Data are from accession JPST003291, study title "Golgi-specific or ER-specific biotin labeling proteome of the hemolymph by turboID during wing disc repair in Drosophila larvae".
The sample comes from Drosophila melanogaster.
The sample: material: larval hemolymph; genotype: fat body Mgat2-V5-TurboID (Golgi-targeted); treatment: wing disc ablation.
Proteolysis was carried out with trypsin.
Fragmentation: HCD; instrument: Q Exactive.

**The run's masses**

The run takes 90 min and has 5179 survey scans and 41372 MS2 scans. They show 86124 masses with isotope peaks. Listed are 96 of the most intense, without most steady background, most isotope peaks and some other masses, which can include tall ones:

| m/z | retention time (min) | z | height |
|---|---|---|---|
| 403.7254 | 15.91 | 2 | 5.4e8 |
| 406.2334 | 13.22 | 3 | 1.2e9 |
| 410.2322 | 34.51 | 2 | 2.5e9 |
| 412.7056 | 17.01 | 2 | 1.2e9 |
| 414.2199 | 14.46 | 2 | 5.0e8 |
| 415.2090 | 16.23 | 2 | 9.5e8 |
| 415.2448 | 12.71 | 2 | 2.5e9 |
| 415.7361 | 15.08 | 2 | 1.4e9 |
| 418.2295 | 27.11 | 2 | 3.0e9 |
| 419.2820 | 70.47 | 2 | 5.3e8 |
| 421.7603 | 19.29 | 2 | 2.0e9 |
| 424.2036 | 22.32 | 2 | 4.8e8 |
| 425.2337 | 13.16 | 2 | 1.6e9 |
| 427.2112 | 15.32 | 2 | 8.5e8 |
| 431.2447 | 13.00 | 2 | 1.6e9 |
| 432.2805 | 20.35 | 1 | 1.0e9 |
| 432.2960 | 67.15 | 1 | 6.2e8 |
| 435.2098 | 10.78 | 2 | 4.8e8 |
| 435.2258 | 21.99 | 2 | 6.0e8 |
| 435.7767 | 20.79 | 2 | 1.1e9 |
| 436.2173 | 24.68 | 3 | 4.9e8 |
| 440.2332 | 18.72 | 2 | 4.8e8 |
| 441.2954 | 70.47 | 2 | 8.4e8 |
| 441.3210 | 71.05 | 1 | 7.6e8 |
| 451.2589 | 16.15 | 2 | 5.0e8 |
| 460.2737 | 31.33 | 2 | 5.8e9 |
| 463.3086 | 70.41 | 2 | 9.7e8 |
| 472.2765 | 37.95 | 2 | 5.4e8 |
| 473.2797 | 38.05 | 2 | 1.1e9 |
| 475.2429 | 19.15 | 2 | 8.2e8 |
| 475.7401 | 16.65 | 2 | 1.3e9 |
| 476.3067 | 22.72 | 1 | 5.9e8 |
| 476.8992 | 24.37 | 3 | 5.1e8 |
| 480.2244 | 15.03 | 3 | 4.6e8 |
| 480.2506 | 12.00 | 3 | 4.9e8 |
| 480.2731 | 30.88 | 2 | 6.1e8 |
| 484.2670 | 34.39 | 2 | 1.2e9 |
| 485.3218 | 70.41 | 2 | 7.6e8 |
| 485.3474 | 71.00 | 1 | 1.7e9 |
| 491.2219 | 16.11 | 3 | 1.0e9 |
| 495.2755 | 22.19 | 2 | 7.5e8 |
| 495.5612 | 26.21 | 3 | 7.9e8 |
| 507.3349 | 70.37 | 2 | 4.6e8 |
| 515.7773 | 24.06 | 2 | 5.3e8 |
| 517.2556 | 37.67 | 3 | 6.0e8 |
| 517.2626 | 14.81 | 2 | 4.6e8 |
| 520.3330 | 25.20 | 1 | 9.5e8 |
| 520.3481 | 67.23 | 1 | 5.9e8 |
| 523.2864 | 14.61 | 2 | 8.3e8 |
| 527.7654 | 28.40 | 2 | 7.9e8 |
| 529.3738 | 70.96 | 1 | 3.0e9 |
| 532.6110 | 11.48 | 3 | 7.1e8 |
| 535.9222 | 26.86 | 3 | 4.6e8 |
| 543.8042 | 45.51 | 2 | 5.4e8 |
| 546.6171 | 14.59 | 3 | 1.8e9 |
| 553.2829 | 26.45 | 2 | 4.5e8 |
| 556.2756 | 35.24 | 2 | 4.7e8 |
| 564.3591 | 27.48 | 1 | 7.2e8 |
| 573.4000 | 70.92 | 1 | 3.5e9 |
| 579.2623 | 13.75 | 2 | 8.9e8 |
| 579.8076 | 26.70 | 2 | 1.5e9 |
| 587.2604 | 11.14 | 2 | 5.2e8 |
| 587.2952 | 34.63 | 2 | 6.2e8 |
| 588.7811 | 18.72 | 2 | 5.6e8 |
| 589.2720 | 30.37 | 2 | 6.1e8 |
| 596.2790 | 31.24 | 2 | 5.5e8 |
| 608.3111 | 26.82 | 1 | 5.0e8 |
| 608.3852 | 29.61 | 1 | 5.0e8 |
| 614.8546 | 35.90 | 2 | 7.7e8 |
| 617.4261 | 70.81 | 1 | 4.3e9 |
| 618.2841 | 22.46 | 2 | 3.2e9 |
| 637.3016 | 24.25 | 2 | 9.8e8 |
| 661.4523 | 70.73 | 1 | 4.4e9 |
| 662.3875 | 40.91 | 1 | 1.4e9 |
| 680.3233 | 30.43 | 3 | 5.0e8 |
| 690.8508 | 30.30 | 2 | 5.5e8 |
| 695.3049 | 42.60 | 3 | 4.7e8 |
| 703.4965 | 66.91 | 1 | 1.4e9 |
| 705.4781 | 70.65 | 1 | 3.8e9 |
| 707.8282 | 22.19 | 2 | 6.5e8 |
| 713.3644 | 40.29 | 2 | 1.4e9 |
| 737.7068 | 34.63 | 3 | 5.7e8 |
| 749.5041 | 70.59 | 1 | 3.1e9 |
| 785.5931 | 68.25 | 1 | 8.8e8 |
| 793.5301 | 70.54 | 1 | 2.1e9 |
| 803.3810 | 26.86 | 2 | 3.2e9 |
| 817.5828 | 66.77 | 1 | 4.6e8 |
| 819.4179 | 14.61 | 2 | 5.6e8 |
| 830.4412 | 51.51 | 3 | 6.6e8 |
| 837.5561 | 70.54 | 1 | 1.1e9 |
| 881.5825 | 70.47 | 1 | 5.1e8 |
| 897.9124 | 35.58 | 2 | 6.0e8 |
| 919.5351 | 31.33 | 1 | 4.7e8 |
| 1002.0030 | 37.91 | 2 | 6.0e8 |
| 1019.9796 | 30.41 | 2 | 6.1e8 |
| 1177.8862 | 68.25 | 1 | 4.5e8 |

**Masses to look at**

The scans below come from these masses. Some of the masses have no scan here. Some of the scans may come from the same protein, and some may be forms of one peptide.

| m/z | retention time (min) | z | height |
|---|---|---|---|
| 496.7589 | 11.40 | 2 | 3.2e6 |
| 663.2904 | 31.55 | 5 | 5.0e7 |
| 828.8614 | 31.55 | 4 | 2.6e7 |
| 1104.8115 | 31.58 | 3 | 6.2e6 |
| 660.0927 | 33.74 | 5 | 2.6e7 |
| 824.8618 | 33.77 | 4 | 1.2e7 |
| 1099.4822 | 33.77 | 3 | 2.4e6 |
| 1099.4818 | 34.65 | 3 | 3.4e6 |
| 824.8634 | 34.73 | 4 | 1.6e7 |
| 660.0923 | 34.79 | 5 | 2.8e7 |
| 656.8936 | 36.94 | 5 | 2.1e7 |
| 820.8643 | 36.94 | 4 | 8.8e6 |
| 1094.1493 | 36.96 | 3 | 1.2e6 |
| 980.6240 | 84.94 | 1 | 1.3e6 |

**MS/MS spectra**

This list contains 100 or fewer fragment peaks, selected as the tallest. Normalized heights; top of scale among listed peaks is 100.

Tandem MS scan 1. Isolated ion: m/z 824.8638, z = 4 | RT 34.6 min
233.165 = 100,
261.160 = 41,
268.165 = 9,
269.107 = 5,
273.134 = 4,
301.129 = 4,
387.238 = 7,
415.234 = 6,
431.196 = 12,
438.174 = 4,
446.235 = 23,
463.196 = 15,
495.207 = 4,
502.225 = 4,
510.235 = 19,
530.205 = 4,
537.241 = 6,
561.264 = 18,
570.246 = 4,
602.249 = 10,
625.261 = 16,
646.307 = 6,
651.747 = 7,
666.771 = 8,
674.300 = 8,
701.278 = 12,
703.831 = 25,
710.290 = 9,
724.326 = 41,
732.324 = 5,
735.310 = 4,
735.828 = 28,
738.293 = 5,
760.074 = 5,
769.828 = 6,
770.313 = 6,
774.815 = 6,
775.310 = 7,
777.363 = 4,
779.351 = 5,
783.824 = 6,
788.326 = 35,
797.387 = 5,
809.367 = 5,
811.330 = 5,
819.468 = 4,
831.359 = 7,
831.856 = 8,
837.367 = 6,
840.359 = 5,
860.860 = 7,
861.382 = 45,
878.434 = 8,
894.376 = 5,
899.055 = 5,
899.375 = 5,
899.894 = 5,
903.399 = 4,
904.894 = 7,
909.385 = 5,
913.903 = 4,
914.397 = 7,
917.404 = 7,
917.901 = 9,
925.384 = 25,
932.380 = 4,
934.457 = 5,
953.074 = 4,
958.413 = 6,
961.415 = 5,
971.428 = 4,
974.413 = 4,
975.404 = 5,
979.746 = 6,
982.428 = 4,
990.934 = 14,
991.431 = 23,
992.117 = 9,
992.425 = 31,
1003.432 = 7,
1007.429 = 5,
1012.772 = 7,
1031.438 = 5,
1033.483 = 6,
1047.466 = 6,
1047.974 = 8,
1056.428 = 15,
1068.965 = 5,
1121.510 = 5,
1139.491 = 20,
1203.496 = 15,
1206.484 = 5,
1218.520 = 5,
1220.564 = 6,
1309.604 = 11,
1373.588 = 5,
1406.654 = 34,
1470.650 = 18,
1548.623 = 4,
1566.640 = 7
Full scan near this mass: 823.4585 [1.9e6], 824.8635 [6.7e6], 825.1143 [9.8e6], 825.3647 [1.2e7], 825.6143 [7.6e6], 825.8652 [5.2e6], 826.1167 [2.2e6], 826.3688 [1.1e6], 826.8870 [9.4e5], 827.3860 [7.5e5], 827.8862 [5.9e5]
Marked peaks: 510.24 (y4), 625.26 (y5), 788.33 (y6), 925.38 (y7), 463.20 (y7++), 1056.43 (y8), 1203.50 (y9), 602.25 (y9++), 1373.59 (y11), 1470.65 (y12), 735.83 (y12++), 809.37 (y13++), 917.40 (y15++), 1003.43 (y17++), 979.75 (y25+++), 1012.77 (y26+++), 261.16 (b2), 797.39 (b7), 934.46 (b8), 646.31 (b11++), 431.20 (b11+++), 732.32 (b13++), 840.36 (b15++), 913.90 (b16++), 990.93 (b18++), 1047.47 (b19++), 992.43 (b26+++), 446.24 (y4-CH4SO), 561.26 (y5-CH4SO), 724.33 (y6-CH4SO), 770.31 (y6-H2O), 861.38 (y7-CH4SO), 1139.49 (y9-CH4SO), 1309.60 (y11-CH4SO), 1406.65 (y12-CH4SO), 703.83 (y12-CH4SO++), 777.36 (y13-CH4SO++), 971.43 (y17-CH4SO++), 831.36 (b15-H2O++), 831.86 (b15-NH3++), 904.89 (b16-H2O++), 982.43 (b18-NH3++), 233.17 (a2), 268.17 (internal-PGL), 269.11 (internal-MH), 273.13 (internal-HY-CO), 301.13 (internal-HY), 415.23 (internal-FPGL), 438.17 (internal-NEGH), 495.21 (internal-GHHY), 914.40 (b16++ isotope), 917.90 (y15++ isotope), 991.43 (b18++ isotope), 1047.97 (b19++ isotope)
Top candidate: FIVNEGHHYGHGDESFPGLFMHYDTSM(ox)R
Match confidence: firm
Protein: Larval serum protein 2 (Lsp2, Q24388)

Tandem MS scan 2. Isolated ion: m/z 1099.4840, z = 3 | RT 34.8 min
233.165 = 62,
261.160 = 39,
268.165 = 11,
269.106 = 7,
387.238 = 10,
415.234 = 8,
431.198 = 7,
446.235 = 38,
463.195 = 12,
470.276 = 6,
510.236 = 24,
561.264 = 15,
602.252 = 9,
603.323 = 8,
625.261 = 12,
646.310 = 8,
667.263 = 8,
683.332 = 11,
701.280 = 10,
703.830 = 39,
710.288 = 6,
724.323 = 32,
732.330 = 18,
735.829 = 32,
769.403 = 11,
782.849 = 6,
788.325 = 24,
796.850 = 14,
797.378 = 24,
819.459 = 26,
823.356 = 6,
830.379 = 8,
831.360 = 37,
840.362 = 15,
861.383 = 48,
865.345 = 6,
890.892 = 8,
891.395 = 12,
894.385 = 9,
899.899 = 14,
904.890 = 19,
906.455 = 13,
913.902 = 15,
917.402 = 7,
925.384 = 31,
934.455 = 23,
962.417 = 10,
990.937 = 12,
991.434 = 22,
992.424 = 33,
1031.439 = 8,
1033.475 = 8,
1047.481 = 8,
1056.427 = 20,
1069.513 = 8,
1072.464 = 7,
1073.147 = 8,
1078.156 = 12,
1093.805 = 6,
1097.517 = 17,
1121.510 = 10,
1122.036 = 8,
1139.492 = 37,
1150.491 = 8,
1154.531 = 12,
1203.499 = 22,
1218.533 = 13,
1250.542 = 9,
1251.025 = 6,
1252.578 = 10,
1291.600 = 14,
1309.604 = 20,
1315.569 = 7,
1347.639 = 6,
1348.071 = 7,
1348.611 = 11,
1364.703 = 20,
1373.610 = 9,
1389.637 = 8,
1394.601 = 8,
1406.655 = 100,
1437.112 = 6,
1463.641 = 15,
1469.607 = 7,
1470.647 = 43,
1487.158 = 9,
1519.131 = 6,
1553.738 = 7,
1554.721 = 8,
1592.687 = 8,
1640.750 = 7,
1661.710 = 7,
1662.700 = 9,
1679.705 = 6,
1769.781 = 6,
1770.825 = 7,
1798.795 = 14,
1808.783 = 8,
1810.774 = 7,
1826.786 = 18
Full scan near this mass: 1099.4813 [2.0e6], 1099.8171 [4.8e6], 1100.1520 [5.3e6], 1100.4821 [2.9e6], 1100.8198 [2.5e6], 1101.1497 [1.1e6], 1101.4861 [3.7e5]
Same neutral mass as scan 1, at another charge and at about the same time. The peaks in common include scan 1's y7++, y8, y9, y9++, y11, y12, y12++ and y15++.
Marked peaks: 510.24 (y4), 625.26 (y5), 788.33 (y6), 925.38 (y7), 463.20 (y7++), 1056.43 (y8), 1203.50 (y9), 602.25 (y9++), 1373.61 (y11), 1470.65 (y12), 735.83 (y12++), 917.40 (y15++), 1250.54 (y21++), 261.16 (b2), 603.32 (b5), 934.46 (b8), 1097.52 (b9), 1154.53 (b10), 1291.60 (b11), 646.31 (b11++), 1348.61 (b12), 1463.64 (b13), 732.33 (b13++), 1592.69 (b14), 796.85 (b14++), 1679.71 (b15), 840.36 (b15++), 1826.79 (b16), 913.90 (b16++), 962.42 (b17++), 990.94 (b18++), 1047.48 (b19++), 446.24 (y4-CH4SO), 561.26 (y5-CH4SO), 724.32 (y6-CH4SO), 861.38 (y7-CH4SO), 431.20 (y7-CH4SO++), 992.42 (y8-CH4SO), 1139.49 (y9-CH4SO), 1252.58 (y10-CH4SO), 1309.60 (y11-CH4SO), 1406.66 (y12-CH4SO), 703.83 (y12-CH4SO++), 1640.75 (y14-CH4SO), 1218.53 (y21-CH4SO++), 1661.71 (b15-H2O), 1662.70 (b15-NH3), 831.36 (b15-H2O++), 1808.78 (b16-H2O), 904.89 (b16-H2O++), 233.17 (a2), 906.46 (a8), 1798.80 (a16), 1078.16 (p-CH4SO+++), 1093.81 (p-NH3+++), 268.17 (internal-PGL), 269.11 (internal-MH), 415.23 (internal-FPGL), 683.33 (internal-PGLFMH), 991.43 (b18++ isotope)
Top candidate: FIVNEGHHYGHGDESFPGLFMHYDTSM(ox)R
Match confidence: firm
Protein: Larval serum protein 2 (Lsp2, Q24388)

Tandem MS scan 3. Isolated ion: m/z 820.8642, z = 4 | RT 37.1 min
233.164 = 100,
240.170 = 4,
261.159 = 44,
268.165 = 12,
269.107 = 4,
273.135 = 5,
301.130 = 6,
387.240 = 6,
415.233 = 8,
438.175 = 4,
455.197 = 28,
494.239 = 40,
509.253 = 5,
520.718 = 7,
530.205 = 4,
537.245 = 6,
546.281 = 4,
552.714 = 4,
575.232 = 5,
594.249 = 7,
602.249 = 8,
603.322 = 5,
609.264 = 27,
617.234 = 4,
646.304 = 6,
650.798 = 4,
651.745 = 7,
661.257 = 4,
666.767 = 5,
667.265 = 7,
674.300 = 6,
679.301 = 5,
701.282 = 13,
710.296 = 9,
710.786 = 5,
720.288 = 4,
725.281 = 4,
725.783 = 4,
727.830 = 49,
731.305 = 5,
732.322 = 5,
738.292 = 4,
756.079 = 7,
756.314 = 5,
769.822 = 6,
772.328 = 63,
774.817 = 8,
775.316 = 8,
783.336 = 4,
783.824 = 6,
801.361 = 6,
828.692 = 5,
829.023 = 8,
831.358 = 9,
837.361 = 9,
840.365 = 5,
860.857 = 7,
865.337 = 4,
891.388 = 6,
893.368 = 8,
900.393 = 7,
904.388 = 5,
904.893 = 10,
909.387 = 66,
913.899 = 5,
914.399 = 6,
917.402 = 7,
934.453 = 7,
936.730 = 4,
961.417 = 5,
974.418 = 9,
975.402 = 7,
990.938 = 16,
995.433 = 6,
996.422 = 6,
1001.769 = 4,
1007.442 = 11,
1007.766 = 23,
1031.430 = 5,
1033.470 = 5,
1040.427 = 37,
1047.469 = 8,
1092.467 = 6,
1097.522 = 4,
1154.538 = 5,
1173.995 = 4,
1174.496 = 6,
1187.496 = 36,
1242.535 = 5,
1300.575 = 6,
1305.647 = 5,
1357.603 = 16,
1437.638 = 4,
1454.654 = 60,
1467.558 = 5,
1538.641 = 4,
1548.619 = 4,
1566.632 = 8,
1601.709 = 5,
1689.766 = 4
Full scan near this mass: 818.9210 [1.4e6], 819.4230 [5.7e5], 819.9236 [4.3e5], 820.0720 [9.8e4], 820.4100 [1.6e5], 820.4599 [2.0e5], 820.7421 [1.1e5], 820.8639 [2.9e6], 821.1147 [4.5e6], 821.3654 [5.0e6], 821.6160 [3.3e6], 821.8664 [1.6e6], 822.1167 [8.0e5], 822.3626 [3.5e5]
Relative to scan 1, this peptide measures about 16.00 Da lighter. The peaks in common include scan 1's b2, b8, b11++, b13++, b15++, b16++, b18++ and b19++. Moved by the same mass, divided by the ion's charge: that scan's y4 to 494.24, y5 to 609.26, y6 to 772.33, y7 to 909.39, y7++ to 455.20.
Marked peaks: 494.24 (y4), 609.26 (y5), 772.33 (y6), 909.39 (y7), 455.20 (y7++), 1040.43 (y8), 520.72 (y8++), 1187.50 (y9), 594.25 (y9++), 1300.58 (y10), 650.80 (y10++), 1357.60 (y11), 679.30 (y11++), 1454.65 (y12), 727.83 (y12++), 1601.71 (y13), 801.36 (y13++), 995.43 (y17++), 1092.47 (y19++), 1174.00 (y20++), 1242.54 (y21++), 828.69 (y21+++), 893.37 (y23+++), 974.42 (y25+++), 1007.44 (y26+++), 261.16 (b2), 603.32 (b5), 934.45 (b8), 1097.52 (b9), 1154.54 (b10), 646.30 (b11++), 732.32 (b13++), 840.37 (b15++), 913.90 (b16++), 990.94 (b18++), 1047.47 (b19++), 891.39 (b23+++), 1437.64 (y12-NH3), 900.39 (y15-H2O++), 831.36 (b15-H2O++), 904.89 (b16-H2O++), 233.16 (a2), 268.17 (internal-PGL), 269.11 (internal-MH), 273.14 (internal-HY-CO), 301.13 (internal-HY), 415.23 (internal-FPGL), 438.18 (internal-NEGH), 829.02 (y21+++ isotope), 914.40 (b16++ isotope), 1174.50 (y20++ isotope)
Top candidate: FIVNEGHHYGHGDESFPGLFMHYDTSMR
Match confidence: firm
Protein: Larval serum protein 2 (Lsp2, Q24388)

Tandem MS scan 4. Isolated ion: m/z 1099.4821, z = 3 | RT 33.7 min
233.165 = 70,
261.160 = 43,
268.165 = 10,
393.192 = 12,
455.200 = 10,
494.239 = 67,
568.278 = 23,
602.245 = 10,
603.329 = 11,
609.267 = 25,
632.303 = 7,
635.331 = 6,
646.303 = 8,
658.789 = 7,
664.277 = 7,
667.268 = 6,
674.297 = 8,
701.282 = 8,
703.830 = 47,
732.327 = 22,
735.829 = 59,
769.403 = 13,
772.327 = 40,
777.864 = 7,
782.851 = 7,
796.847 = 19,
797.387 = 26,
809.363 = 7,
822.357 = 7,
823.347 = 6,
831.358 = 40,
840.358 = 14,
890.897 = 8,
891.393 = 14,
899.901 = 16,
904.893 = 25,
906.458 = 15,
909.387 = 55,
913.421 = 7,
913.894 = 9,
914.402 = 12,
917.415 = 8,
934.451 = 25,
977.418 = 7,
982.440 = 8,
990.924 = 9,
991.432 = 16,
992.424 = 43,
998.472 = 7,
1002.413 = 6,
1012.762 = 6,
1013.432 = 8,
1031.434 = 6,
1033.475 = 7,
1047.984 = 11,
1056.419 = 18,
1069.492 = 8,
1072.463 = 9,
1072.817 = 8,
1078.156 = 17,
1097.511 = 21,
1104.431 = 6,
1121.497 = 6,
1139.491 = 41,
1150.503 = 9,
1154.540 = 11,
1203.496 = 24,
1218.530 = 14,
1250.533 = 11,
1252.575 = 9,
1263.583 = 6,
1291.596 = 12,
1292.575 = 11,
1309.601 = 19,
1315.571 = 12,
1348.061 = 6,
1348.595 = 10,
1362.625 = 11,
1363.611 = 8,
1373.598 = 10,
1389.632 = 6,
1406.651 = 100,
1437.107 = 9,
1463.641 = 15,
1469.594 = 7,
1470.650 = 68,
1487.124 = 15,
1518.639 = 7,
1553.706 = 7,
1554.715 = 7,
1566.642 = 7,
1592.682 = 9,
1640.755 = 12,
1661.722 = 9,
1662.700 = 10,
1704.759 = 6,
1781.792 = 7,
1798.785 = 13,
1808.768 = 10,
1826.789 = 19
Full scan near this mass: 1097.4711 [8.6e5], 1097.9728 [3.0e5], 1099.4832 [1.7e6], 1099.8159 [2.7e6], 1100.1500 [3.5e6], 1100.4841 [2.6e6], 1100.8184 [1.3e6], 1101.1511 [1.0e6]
Same neutral mass as scan 1, in a different charge state. A modification may sit on another residue here, which would move the fragments between the two sites. Recurring here: scan 1's y8, y9, y9++, y11, y12, y12++, y13++ and y26+++.
Marked peaks: 393.19 (y3), 494.24 (y4), 609.27 (y5), 772.33 (y6), 909.39 (y7), 455.20 (y7++), 1056.42 (y8), 1203.50 (y9), 602.25 (y9++), 658.79 (y10++), 1373.60 (y11), 1470.65 (y12), 735.83 (y12++), 809.36 (y13++), 1704.76 (y14), 1250.53 (y21++), 1518.64 (y26++), 1012.76 (y26+++), 261.16 (b2), 797.39 (b7), 934.45 (b8), 1097.51 (b9), 1154.54 (b10), 1291.60 (b11), 646.30 (b11++), 1463.64 (b13), 732.33 (b13++), 1592.68 (b14), 796.85 (b14++), 840.36 (b15++), 1826.79 (b16), 913.89 (b16++), 990.92 (b18++), 992.42 (y8-CH4SO), 1139.49 (y9-CH4SO), 1252.58 (y10-CH4SO), 1309.60 (y11-CH4SO), 1406.65 (y12-CH4SO), 703.83 (y12-CH4SO++), 1640.76 (y14-CH4SO), 1218.53 (y21-CH4SO++), 1661.72 (b15-H2O), 1662.70 (b15-NH3), 831.36 (b15-H2O++), 1808.77 (b16-H2O), 904.89 (b16-H2O++), 1487.12 (b26-H2O++), 233.17 (a2), 769.40 (a7), 906.46 (a8), 1798.79 (a16), 268.17 (internal-PGL), 914.40 (b16++ isotope), 991.43 (b18++ isotope)
Top candidate: FIVNEGHHYGHGDESFPGLFM(ox)HYDTSMR
Match confidence: firm
Protein: Larval serum protein 2 (Lsp2, Q24388)

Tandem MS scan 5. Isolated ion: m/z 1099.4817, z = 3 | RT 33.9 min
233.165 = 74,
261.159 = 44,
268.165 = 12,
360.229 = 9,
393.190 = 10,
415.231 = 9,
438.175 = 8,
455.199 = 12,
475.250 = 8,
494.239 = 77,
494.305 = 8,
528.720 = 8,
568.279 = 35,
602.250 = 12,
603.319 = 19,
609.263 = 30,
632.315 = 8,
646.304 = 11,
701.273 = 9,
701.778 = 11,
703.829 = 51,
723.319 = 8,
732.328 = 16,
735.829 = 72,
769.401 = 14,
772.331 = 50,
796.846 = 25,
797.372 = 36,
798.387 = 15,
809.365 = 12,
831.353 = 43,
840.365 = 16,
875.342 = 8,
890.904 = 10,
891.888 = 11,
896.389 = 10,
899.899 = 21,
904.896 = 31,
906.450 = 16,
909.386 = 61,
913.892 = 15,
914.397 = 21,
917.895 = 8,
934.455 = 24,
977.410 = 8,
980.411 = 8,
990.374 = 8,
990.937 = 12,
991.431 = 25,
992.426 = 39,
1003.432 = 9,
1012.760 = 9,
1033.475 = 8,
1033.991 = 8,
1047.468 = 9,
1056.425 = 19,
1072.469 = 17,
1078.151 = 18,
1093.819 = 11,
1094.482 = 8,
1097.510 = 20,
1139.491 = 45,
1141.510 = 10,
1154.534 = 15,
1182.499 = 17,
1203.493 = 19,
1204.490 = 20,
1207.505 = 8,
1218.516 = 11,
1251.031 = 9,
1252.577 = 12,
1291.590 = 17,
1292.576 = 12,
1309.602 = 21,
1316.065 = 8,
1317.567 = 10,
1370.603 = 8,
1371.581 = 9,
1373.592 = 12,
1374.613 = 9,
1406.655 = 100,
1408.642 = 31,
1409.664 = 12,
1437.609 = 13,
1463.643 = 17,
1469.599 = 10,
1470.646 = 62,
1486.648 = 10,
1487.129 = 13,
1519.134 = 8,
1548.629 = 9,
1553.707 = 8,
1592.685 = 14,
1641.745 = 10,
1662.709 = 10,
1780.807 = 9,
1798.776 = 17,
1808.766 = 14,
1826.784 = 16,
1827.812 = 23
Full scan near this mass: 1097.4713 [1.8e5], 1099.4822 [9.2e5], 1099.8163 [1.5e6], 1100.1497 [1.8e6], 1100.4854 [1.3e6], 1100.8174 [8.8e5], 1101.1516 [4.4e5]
The same precursor as scan 4 and at about the same time. The peaks in common include that scan's y8, y9, y9++, y11, y12, y12++, y13++ and y26+++.
Marked peaks: 393.19 (y3), 494.24 (y4), 609.26 (y5), 772.33 (y6), 909.39 (y7), 455.20 (y7++), 1056.43 (y8), 528.72 (y8++), 1203.49 (y9), 602.25 (y9++), 1373.59 (y11), 1470.65 (y12), 735.83 (y12++), 809.37 (y13++), 1003.43 (y17++), 1012.76 (y26+++), 261.16 (b2), 360.23 (b3), 603.32 (b5), 934.46 (b8), 1097.51 (b9), 1154.53 (b10), 1291.59 (b11), 646.30 (b11++), 1463.64 (b13), 732.33 (b13++), 1592.69 (b14), 796.85 (b14++), 840.37 (b15++), 1826.78 (b16), 913.89 (b16++), 990.94 (b18++), 1047.47 (b19++), 992.43 (y8-CH4SO), 1139.49 (y9-CH4SO), 1252.58 (y10-CH4SO), 1309.60 (y11-CH4SO), 1406.66 (y12-CH4SO), 703.83 (y12-CH4SO++), 723.32 (b13-H2O++), 1662.71 (b15-NH3), 831.35 (b15-H2O++), 1808.77 (b16-H2O), 904.90 (b16-H2O++), 1487.13 (b26-H2O++), 233.17 (a2), 1078.15 (p-CH4SO+++), 1093.82 (p-NH3+++), 268.17 (internal-PGL), 415.23 (internal-FPGL), 438.18 (internal-NEGH), 914.40 (b16++ isotope), 991.43 (b18++ isotope), 1204.49 (y9 isotope)
Top candidate: FIVNEGHHYGHGDESFPGLFM(ox)HYDTSMR
Match confidence: firm
Protein: Larval serum protein 2 (Lsp2, Q24388)

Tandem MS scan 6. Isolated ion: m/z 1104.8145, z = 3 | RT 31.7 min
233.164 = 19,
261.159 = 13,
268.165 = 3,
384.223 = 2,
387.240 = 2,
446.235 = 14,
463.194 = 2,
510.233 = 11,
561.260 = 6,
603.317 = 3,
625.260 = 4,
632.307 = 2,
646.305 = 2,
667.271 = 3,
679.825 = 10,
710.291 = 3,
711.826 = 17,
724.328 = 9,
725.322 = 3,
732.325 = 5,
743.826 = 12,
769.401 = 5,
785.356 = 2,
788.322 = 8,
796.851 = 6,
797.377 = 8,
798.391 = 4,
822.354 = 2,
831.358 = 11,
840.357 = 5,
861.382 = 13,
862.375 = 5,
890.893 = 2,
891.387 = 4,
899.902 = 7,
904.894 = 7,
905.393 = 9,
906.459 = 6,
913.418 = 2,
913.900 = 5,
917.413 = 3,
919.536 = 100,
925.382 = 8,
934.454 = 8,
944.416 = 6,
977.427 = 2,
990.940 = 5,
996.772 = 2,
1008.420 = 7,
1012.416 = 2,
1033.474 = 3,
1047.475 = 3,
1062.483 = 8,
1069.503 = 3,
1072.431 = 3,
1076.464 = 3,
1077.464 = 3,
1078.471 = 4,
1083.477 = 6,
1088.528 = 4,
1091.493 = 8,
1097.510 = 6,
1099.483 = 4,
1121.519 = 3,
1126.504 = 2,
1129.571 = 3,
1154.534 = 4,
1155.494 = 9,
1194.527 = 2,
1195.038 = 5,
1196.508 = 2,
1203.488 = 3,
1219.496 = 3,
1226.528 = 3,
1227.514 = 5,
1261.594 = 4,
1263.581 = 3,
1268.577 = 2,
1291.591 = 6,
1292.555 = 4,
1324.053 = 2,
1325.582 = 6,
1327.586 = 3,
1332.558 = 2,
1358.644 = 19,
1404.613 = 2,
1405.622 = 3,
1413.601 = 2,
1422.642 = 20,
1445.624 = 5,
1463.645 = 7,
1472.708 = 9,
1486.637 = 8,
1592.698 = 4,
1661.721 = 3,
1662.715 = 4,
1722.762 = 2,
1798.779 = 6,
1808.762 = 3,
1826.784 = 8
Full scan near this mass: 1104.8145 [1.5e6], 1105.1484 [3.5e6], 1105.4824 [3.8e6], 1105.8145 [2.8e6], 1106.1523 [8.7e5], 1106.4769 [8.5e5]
Compared with scan 2, the neutral mass is about 15.99 Da heavier. Recurring here: that scan's b16++, b18++, b19++, y4, y5, y6, y7 and y7++. Shifted by that mass, divided by the ion's charge: scan 2's y8 to 1072.43, y9 to 1219.50, y12 to 1486.64, y12++ to 743.83.
Marked peaks: 510.23 (y4), 625.26 (y5), 788.32 (y6), 925.38 (y7), 463.19 (y7++), 1072.43 (y8), 1219.50 (y9), 1332.56 (y10), 1486.64 (y12), 743.83 (y12++), 261.16 (b2), 603.32 (b5), 934.45 (b8), 1097.51 (b9), 1154.53 (b10), 1291.59 (b11), 646.31 (b11++), 1463.65 (b13), 732.33 (b13++), 1592.70 (b14), 796.85 (b14++), 840.36 (b15++), 1826.78 (b16), 913.90 (b16++), 990.94 (b18++), 1047.48 (b19++), 1194.53 (b21++), 446.24 (y4-CH4SO), 561.26 (y5-CH4SO), 724.33 (y6-CH4SO), 861.38 (y7-CH4SO), 1008.42 (y8-CH4SO), 1155.49 (y9-CH4SO), 1268.58 (y10-CH4SO), 1422.64 (y12-CH4SO), 711.83 (y12-CH4SO++), 917.41 (b8-NH3), 1445.62 (b13-H2O), 1661.72 (b15-H2O), 831.36 (b15-H2O++), 1808.76 (b16-H2O), 904.89 (b16-H2O++), 905.39 (b16-NH3++), 233.16 (a2), 906.46 (a8), 1798.78 (a16), 1083.48 (p-CH4SO+++), 268.17 (internal-PGL), 1195.04 (b21++ isotope), 1662.72 (b15-H2O isotope)
Top candidate: FIVNEGHHYGHGDESFPGLFM(ox)HYDTSM(ox)R
Match confidence: firm
Protein: Larval serum protein 2 (Lsp2, Q24388)

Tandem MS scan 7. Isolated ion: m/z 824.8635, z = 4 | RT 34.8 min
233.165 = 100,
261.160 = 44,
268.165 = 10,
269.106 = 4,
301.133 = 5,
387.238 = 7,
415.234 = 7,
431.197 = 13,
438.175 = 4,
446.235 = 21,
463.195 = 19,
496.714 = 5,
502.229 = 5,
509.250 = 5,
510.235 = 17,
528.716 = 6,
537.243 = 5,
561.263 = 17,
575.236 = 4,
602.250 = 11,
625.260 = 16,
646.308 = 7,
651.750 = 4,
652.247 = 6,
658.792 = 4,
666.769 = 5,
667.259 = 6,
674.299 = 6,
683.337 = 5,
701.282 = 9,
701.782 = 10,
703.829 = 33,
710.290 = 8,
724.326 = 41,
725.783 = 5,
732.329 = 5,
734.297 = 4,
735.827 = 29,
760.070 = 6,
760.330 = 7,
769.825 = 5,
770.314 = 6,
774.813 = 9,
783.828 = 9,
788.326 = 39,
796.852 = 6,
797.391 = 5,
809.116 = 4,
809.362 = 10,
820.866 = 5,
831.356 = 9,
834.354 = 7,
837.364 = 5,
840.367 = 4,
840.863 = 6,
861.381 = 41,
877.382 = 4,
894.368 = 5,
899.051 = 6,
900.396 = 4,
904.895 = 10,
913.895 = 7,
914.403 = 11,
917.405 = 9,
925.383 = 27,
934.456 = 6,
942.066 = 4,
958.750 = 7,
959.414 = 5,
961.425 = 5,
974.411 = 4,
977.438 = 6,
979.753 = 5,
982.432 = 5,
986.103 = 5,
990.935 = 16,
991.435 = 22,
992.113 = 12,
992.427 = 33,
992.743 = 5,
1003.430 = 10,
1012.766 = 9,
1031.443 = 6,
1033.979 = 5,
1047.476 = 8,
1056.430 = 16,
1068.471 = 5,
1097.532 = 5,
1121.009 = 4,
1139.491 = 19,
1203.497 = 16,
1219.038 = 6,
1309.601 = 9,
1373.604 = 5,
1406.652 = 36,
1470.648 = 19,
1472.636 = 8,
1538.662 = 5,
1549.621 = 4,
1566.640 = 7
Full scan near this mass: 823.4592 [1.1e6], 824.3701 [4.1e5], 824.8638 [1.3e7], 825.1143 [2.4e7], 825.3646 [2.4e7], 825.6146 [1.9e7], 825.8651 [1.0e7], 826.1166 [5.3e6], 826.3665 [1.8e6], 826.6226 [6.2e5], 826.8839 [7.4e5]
The same neutral mass as scan 4, at another charge. A modification may sit on another residue here, which would move the fragments between the two sites. The peaks in common include scan 4's y9, y9++, y10++, y11, y12, y12++, y13++ and y26+++.
Marked peaks: 510.24 (y4), 625.26 (y5), 788.33 (y6), 925.38 (y7), 463.20 (y7++), 1056.43 (y8), 528.72 (y8++), 1203.50 (y9), 602.25 (y9++), 658.79 (y10++), 1373.60 (y11), 1470.65 (y12), 735.83 (y12++), 809.36 (y13++), 917.41 (y15++), 1003.43 (y17++), 979.75 (y25+++), 1012.77 (y26+++), 261.16 (b2), 797.39 (b7), 934.46 (b8), 1097.53 (b9), 646.31 (b11++), 431.20 (b11+++), 732.33 (b13++), 796.85 (b14++), 840.37 (b15++), 913.90 (b16++), 990.94 (b18++), 1047.48 (b19++), 1121.01 (b20++), 992.43 (b26+++), 446.24 (y4-CH4SO), 561.26 (y5-CH4SO), 724.33 (y6-CH4SO), 770.31 (y6-H2O), 861.38 (y7-CH4SO), 496.71 (y8-CH4SO++), 1139.49 (y9-CH4SO), 1309.60 (y11-CH4SO), 1406.65 (y12-CH4SO), 703.83 (y12-CH4SO++), 831.36 (b15-H2O++), 904.90 (b16-H2O++), 982.43 (b18-NH3++), 233.17 (a2), 268.17 (internal-PGL), 269.11 (internal-MH), 301.13 (internal-HY), 415.23 (internal-FPGL), 438.18 (internal-NEGH), 683.34 (internal-PGLFMH), 840.86 (b15++ isotope), 914.40 (b16++ isotope), 991.44 (b18++ isotope)
Top candidate: FIVNEGHHYGHGDESFPGLFMHYDTSM(ox)R
Match confidence: firm
Protein: Larval serum protein 2 (Lsp2, Q24388)

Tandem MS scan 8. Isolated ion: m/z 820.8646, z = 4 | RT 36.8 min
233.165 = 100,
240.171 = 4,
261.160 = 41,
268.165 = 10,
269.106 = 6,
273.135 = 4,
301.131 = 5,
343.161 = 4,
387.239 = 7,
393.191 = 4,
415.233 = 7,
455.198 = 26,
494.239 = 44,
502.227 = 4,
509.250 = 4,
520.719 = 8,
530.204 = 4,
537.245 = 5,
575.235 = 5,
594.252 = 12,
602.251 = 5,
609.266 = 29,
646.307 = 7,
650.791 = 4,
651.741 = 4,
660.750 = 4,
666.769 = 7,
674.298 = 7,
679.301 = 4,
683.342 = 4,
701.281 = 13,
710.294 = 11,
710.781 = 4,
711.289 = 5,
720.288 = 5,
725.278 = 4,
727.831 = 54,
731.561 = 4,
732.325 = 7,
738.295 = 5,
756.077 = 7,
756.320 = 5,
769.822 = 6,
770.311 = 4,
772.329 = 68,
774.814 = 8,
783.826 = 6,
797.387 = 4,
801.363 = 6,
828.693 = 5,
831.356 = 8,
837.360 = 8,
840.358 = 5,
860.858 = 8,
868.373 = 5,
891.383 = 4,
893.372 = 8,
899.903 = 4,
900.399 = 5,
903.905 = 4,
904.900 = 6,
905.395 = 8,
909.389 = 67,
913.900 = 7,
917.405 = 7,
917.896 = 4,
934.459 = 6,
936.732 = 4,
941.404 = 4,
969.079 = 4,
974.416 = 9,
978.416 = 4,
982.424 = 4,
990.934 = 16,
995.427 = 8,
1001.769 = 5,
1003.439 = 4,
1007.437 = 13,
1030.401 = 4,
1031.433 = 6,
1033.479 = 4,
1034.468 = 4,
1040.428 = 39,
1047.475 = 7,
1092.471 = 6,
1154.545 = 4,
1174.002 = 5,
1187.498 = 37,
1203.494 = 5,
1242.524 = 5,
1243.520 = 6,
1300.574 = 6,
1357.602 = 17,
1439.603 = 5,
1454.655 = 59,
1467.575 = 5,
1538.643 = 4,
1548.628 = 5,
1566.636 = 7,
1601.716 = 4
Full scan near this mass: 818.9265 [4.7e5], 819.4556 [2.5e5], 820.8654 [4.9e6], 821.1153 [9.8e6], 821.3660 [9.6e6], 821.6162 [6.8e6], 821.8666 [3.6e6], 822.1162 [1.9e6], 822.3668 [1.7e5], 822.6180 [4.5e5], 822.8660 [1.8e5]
The same precursor as scan 3 and at about the same time. Recurring here: that scan's y17++, y19++, y20++, y21++, y21+++, y23+++, y25+++ and y26+++.
Marked peaks: 393.19 (y3), 494.24 (y4), 609.27 (y5), 772.33 (y6), 909.39 (y7), 455.20 (y7++), 1040.43 (y8), 520.72 (y8++), 1187.50 (y9), 594.25 (y9++), 1300.57 (y10), 650.79 (y10++), 1357.60 (y11), 679.30 (y11++), 1454.66 (y12), 727.83 (y12++), 1601.72 (y13), 801.36 (y13++), 995.43 (y17++), 1092.47 (y19++), 1174.00 (y20++), 1242.52 (y21++), 828.69 (y21+++), 893.37 (y23+++), 974.42 (y25+++), 1007.44 (y26+++), 261.16 (b2), 797.39 (b7), 934.46 (b8), 1154.55 (b10), 646.31 (b11++), 732.33 (b13++), 840.36 (b15++), 913.90 (b16++), 990.93 (b18++), 1047.48 (b19++), 891.38 (b23+++), 900.40 (y15-H2O++), 831.36 (b15-H2O++), 904.90 (b16-H2O++), 905.40 (b16-NH3++), 982.42 (b18-NH3++), 233.17 (a2), 268.17 (internal-PGL), 269.11 (internal-MH), 273.14 (internal-HY-CO), 301.13 (internal-HY), 343.16 (internal-VNE), 415.23 (internal-FPGL)
Top candidate: FIVNEGHHYGHGDESFPGLFMHYDTSMR
Match confidence: firm
Protein: Larval serum protein 2 (Lsp2, Q24388)

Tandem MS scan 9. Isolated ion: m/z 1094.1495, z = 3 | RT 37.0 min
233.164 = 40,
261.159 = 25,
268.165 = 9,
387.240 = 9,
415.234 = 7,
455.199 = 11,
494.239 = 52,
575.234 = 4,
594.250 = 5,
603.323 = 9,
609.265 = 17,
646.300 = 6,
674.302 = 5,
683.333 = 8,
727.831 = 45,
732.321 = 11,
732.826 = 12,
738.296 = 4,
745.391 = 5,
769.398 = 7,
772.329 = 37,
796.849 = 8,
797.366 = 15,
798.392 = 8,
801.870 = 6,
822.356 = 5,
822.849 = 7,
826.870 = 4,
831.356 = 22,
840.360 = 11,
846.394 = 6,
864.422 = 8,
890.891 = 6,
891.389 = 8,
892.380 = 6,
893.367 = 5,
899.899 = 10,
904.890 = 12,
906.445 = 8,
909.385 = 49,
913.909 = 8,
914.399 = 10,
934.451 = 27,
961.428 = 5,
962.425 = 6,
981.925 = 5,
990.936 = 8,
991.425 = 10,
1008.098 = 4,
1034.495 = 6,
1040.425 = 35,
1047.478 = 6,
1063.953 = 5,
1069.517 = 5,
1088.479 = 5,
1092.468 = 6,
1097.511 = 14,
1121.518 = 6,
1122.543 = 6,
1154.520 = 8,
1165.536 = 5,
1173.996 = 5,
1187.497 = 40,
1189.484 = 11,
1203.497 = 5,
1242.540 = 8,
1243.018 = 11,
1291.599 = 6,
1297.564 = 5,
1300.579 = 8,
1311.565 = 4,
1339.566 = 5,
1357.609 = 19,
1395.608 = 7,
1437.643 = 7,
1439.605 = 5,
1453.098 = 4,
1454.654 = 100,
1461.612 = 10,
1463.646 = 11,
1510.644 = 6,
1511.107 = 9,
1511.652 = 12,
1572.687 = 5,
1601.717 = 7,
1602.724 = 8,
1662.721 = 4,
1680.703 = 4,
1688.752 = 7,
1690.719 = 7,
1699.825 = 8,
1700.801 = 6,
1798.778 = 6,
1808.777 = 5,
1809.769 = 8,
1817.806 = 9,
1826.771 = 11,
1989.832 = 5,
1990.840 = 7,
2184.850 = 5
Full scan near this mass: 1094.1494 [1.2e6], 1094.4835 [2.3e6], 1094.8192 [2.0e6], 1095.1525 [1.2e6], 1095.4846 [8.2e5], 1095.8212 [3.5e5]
The same neutral mass as scan 3, at another charge and at about the same time. Recurring here: scan 3's y10, y11, y12, y12++, y13, y19++, y20++ and y21++.
Marked peaks: 494.24 (y4), 609.27 (y5), 772.33 (y6), 909.39 (y7), 455.20 (y7++), 1040.43 (y8), 1187.50 (y9), 594.25 (y9++), 1300.58 (y10), 1357.61 (y11), 1454.65 (y12), 727.83 (y12++), 1601.72 (y13), 1688.75 (y14), 1817.81 (y15), 1989.83 (y17), 1063.95 (y18++), 1092.47 (y19++), 1174.00 (y20++), 1242.54 (y21++), 1339.57 (y23++), 1510.64 (y26++), 261.16 (b2), 934.45 (b8), 1097.51 (b9), 1154.52 (b10), 1291.60 (b11), 646.30 (b11++), 1463.65 (b13), 732.32 (b13++), 796.85 (b14++), 840.36 (b15++), 1826.77 (b16), 913.91 (b16++), 962.43 (b17++), 990.94 (b18++), 1047.48 (b19++), 891.39 (y7-H2O), 1437.64 (y12-NH3), 831.36 (b15-H2O++), 1808.78 (b16-H2O), 1809.77 (b16-NH3), 904.89 (b16-H2O++), 981.93 (b18-H2O++), 233.16 (a2), 1069.52 (a9), 1088.48 (p-NH3+++), 268.17 (internal-PGL), 415.23 (internal-FPGL), 683.33 (internal-PGLFMH), 732.83 (b13++ isotope), 1602.72 (y13 isotope), 1990.84 (y17 isotope)
Top candidate: FIVNEGHHYGHGDESFPGLFMHYDTSMR
Match confidence: firm
Protein: Larval serum protein 2 (Lsp2, Q24388)

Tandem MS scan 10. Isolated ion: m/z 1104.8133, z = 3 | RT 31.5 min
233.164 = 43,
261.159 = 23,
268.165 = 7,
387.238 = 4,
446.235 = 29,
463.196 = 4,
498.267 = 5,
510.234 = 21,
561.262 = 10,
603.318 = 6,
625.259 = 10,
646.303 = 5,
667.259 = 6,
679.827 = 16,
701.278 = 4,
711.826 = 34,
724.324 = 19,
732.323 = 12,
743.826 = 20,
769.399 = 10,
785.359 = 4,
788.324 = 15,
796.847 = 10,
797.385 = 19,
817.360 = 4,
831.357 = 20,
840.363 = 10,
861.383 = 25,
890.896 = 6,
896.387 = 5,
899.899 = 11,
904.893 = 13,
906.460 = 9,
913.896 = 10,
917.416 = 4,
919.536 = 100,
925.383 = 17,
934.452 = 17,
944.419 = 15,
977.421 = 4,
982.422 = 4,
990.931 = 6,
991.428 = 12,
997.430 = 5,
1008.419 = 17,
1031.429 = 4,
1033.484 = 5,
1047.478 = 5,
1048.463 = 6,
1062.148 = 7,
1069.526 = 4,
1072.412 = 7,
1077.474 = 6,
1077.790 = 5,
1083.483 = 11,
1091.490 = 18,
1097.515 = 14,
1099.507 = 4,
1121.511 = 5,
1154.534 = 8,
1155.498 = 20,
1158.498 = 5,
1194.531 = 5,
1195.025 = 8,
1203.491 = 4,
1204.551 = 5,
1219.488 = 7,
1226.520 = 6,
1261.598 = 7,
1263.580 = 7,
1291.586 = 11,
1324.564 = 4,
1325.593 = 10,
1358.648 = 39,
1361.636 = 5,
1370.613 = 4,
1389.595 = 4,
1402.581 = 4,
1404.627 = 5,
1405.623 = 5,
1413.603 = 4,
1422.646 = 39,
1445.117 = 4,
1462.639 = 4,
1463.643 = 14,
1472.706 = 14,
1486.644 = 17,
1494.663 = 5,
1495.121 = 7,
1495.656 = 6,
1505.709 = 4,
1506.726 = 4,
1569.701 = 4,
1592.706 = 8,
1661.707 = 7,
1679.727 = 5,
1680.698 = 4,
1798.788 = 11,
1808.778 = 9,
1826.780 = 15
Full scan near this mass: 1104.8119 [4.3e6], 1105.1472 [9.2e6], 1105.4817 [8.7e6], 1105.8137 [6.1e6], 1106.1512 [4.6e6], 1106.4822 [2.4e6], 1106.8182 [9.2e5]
Same precursor as scan 6 and at about the same time. Shared peaks include scan 6's y5, y6, y7, y7++, y8, y9, y12 and y12++.
Marked peaks: 510.23 (y4), 625.26 (y5), 788.32 (y6), 925.38 (y7), 463.20 (y7++), 1072.41 (y8), 1219.49 (y9), 1389.60 (y11), 1486.64 (y12), 743.83 (y12++), 817.36 (y13++), 261.16 (b2), 603.32 (b5), 797.39 (b7), 934.45 (b8), 1097.52 (b9), 1154.53 (b10), 1291.59 (b11), 646.30 (b11++), 1463.64 (b13), 732.32 (b13++), 796.85 (b14++), 1679.73 (b15), 840.36 (b15++), 1826.78 (b16), 913.90 (b16++), 990.93 (b18++), 1047.48 (b19++), 1194.53 (b21++), 446.24 (y4-CH4SO), 561.26 (y5-CH4SO), 724.32 (y6-CH4SO), 861.38 (y7-CH4SO), 1008.42 (y8-CH4SO), 1325.59 (y11-CH4SO), 1422.65 (y12-CH4SO), 711.83 (y12-CH4SO++), 785.36 (y13-CH4SO++), 917.42 (b8-NH3), 1661.71 (b15-H2O), 831.36 (b15-H2O++), 1808.78 (b16-H2O), 904.89 (b16-H2O++), 982.42 (b18-NH3++), 233.16 (a2), 769.40 (a7), 906.46 (a8), 1069.53 (a9), 1798.79 (a16), 1083.48 (p-CH4SO+++), 268.17 (internal-PGL), 991.43 (b18++ isotope), 1195.03 (b21++ isotope)
Top candidate: FIVNEGHHYGHGDESFPGLFM(ox)HYDTSM(ox)R
Match confidence: firm
Protein: Larval serum protein 2 (Lsp2, Q24388)

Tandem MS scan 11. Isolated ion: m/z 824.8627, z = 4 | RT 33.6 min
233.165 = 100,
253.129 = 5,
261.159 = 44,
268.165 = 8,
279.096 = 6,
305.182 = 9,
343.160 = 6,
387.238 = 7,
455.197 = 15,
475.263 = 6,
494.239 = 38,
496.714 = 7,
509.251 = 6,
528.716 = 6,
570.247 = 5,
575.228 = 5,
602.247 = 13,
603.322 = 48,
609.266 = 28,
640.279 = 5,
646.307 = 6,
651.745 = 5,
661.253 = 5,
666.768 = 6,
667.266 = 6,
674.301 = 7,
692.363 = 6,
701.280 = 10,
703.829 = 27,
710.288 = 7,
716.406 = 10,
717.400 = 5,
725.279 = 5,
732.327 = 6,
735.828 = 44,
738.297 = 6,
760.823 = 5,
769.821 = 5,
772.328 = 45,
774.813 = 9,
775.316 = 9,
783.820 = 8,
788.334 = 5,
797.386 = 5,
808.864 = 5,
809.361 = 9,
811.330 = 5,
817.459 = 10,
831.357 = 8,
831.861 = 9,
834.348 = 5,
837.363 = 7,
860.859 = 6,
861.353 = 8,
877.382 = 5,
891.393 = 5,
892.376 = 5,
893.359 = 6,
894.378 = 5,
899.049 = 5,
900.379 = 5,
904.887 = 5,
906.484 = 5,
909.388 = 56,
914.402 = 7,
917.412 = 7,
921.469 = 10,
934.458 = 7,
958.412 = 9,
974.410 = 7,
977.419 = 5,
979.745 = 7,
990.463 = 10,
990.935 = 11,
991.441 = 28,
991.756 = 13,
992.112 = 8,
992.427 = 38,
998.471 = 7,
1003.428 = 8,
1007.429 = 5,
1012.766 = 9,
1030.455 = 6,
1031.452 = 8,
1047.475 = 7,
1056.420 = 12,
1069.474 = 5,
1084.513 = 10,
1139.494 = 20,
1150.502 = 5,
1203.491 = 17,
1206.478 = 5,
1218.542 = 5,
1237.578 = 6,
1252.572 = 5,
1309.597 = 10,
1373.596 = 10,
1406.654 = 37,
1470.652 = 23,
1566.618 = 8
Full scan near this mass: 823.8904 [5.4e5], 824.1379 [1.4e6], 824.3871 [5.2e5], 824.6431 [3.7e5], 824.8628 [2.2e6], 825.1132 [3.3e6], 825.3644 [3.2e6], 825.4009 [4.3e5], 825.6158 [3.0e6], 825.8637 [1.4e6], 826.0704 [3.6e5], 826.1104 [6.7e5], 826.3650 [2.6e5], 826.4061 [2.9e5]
Same neutral mass as scan 5, in a different charge state and at about the same time. Recurring here: scan 5's y9, y9++, y11, y12, y12++, y13++, y17++ and y26+++.
Marked peaks: 494.24 (y4), 609.27 (y5), 772.33 (y6), 909.39 (y7), 455.20 (y7++), 1056.42 (y8), 528.72 (y8++), 1203.49 (y9), 602.25 (y9++), 1373.60 (y11), 1470.65 (y12), 735.83 (y12++), 809.36 (y13++), 1003.43 (y17++), 788.33 (y20+++), 979.75 (y25+++), 1012.77 (y26+++), 261.16 (b2), 797.39 (b7), 934.46 (b8), 646.31 (b11++), 732.33 (b13++), 990.94 (b18++), 1047.48 (b19++), 992.43 (y8-CH4SO), 496.71 (y8-CH4SO++), 1139.49 (y9-CH4SO), 570.25 (y9-CH4SO++), 1252.57 (y10-CH4SO), 1309.60 (y11-CH4SO), 1406.65 (y12-CH4SO), 703.83 (y12-CH4SO++), 831.36 (b15-H2O++), 904.89 (b16-H2O++), 233.17 (a2), 808.86 (p-CH4SO++++), 268.17 (internal-PGL), 279.10 (internal-YD), 343.16 (internal-VNE), 831.86 (b15-H2O++ isotope)
Top candidate: FIVNEGHHYGHGDESFPGLFM(ox)HYDTSMR
Match confidence: firm
Protein: Larval serum protein 2 (Lsp2, Q24388)

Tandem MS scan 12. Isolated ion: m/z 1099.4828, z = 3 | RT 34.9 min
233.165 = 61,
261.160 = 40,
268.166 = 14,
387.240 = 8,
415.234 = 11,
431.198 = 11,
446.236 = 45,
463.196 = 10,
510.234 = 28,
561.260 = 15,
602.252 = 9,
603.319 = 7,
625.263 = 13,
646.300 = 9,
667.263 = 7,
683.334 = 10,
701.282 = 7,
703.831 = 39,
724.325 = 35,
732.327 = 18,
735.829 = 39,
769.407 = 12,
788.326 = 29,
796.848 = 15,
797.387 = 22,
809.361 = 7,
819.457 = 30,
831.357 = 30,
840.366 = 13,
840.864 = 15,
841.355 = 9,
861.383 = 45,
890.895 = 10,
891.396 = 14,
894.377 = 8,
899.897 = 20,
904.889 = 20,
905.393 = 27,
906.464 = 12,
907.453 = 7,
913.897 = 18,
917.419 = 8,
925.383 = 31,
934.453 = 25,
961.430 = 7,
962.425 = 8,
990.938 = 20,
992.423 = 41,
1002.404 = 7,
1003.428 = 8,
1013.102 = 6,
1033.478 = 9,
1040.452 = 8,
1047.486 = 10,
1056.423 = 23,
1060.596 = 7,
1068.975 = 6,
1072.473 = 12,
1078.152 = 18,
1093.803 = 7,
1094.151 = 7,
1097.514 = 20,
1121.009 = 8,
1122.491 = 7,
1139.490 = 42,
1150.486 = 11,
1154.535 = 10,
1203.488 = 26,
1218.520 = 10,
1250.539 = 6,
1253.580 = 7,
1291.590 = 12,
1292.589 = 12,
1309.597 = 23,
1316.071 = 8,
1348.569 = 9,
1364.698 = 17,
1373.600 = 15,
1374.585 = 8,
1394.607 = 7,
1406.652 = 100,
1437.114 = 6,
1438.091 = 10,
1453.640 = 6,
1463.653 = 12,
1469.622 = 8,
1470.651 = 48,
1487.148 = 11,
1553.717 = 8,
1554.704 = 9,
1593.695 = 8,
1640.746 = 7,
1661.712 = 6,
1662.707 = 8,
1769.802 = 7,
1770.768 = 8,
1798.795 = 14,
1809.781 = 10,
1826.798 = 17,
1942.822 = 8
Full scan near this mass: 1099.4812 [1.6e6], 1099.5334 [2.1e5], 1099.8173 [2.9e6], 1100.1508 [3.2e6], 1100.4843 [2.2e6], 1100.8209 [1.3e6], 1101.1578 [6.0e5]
The same neutral mass as scan 1, at another charge and at about the same time. Shared peaks include that scan's y8, y9, y9++, y11, y12, y12++, y13++ and y17++.
Marked peaks: 510.23 (y4), 625.26 (y5), 788.33 (y6), 925.38 (y7), 463.20 (y7++), 1056.42 (y8), 1203.49 (y9), 602.25 (y9++), 1373.60 (y11), 1470.65 (y12), 735.83 (y12++), 809.36 (y13++), 1003.43 (y17++), 1250.54 (y21++), 261.16 (b2), 603.32 (b5), 797.39 (b7), 934.45 (b8), 1097.51 (b9), 1154.54 (b10), 1291.59 (b11), 646.30 (b11++), 1463.65 (b13), 732.33 (b13++), 796.85 (b14++), 840.37 (b15++), 1826.80 (b16), 913.90 (b16++), 962.43 (b17++), 990.94 (b18++), 1047.49 (b19++), 1121.01 (b20++), 446.24 (y4-CH4SO), 561.26 (y5-CH4SO), 724.33 (y6-CH4SO), 861.38 (y7-CH4SO), 431.20 (y7-CH4SO++), 992.42 (y8-CH4SO), 1139.49 (y9-CH4SO), 1309.60 (y11-CH4SO), 1406.65 (y12-CH4SO), 1453.64 (y12-NH3), 703.83 (y12-CH4SO++), 1553.72 (y13-CH4SO), 1640.75 (y14-CH4SO), 1769.80 (y15-CH4SO), 1218.52 (y21-CH4SO++), 1661.71 (b15-H2O), 1662.71 (b15-NH3), 831.36 (b15-H2O++), 1809.78 (b16-NH3), 904.89 (b16-H2O++), 905.39 (b16-NH3++), 233.17 (a2), 906.46 (a8), 1798.80 (a16), 1078.15 (p-CH4SO+++), 1093.80 (p-NH3+++), 268.17 (internal-PGL), 415.23 (internal-FPGL), 683.33 (internal-PGLFMH), 840.86 (b15++ isotope), 1292.59 (b11 isotope)
Top candidate: FIVNEGHHYGHGDESFPGLFMHYDTSM(ox)R
Match confidence: firm
Protein: Larval serum protein 2 (Lsp2, Q24388)

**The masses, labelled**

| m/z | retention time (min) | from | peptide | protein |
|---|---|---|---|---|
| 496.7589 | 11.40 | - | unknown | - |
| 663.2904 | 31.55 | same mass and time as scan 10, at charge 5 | FIVNEGHHYGHGDESFPGLFM(ox)HYDTSM(ox)R | Lsp2 |
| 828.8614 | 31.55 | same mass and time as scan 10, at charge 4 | FIVNEGHHYGHGDESFPGLFM(ox)HYDTSM(ox)R | Lsp2 |
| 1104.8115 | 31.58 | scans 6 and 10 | FIVNEGHHYGHGDESFPGLFM(ox)HYDTSM(ox)R | Lsp2 |
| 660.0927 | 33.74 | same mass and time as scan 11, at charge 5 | FIVNEGHHYGHGDESFPGLFM(ox)HYDTSMR | Lsp2 |
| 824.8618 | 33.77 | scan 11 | FIVNEGHHYGHGDESFPGLFM(ox)HYDTSMR | Lsp2 |
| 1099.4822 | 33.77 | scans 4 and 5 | FIVNEGHHYGHGDESFPGLFM(ox)HYDTSMR | Lsp2 |
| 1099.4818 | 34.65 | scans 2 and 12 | FIVNEGHHYGHGDESFPGLFMHYDTSM(ox)R | Lsp2 |
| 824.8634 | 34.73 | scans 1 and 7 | FIVNEGHHYGHGDESFPGLFMHYDTSM(ox)R | Lsp2 |
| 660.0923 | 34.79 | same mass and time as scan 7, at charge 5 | FIVNEGHHYGHGDESFPGLFMHYDTSM(ox)R | Lsp2 |
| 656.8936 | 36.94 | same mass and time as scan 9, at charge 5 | FIVNEGHHYGHGDESFPGLFMHYDTSMR | Lsp2 |
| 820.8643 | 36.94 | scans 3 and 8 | FIVNEGHHYGHGDESFPGLFMHYDTSMR | Lsp2 |
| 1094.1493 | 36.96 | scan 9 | FIVNEGHHYGHGDESFPGLFMHYDTSMR | Lsp2 |
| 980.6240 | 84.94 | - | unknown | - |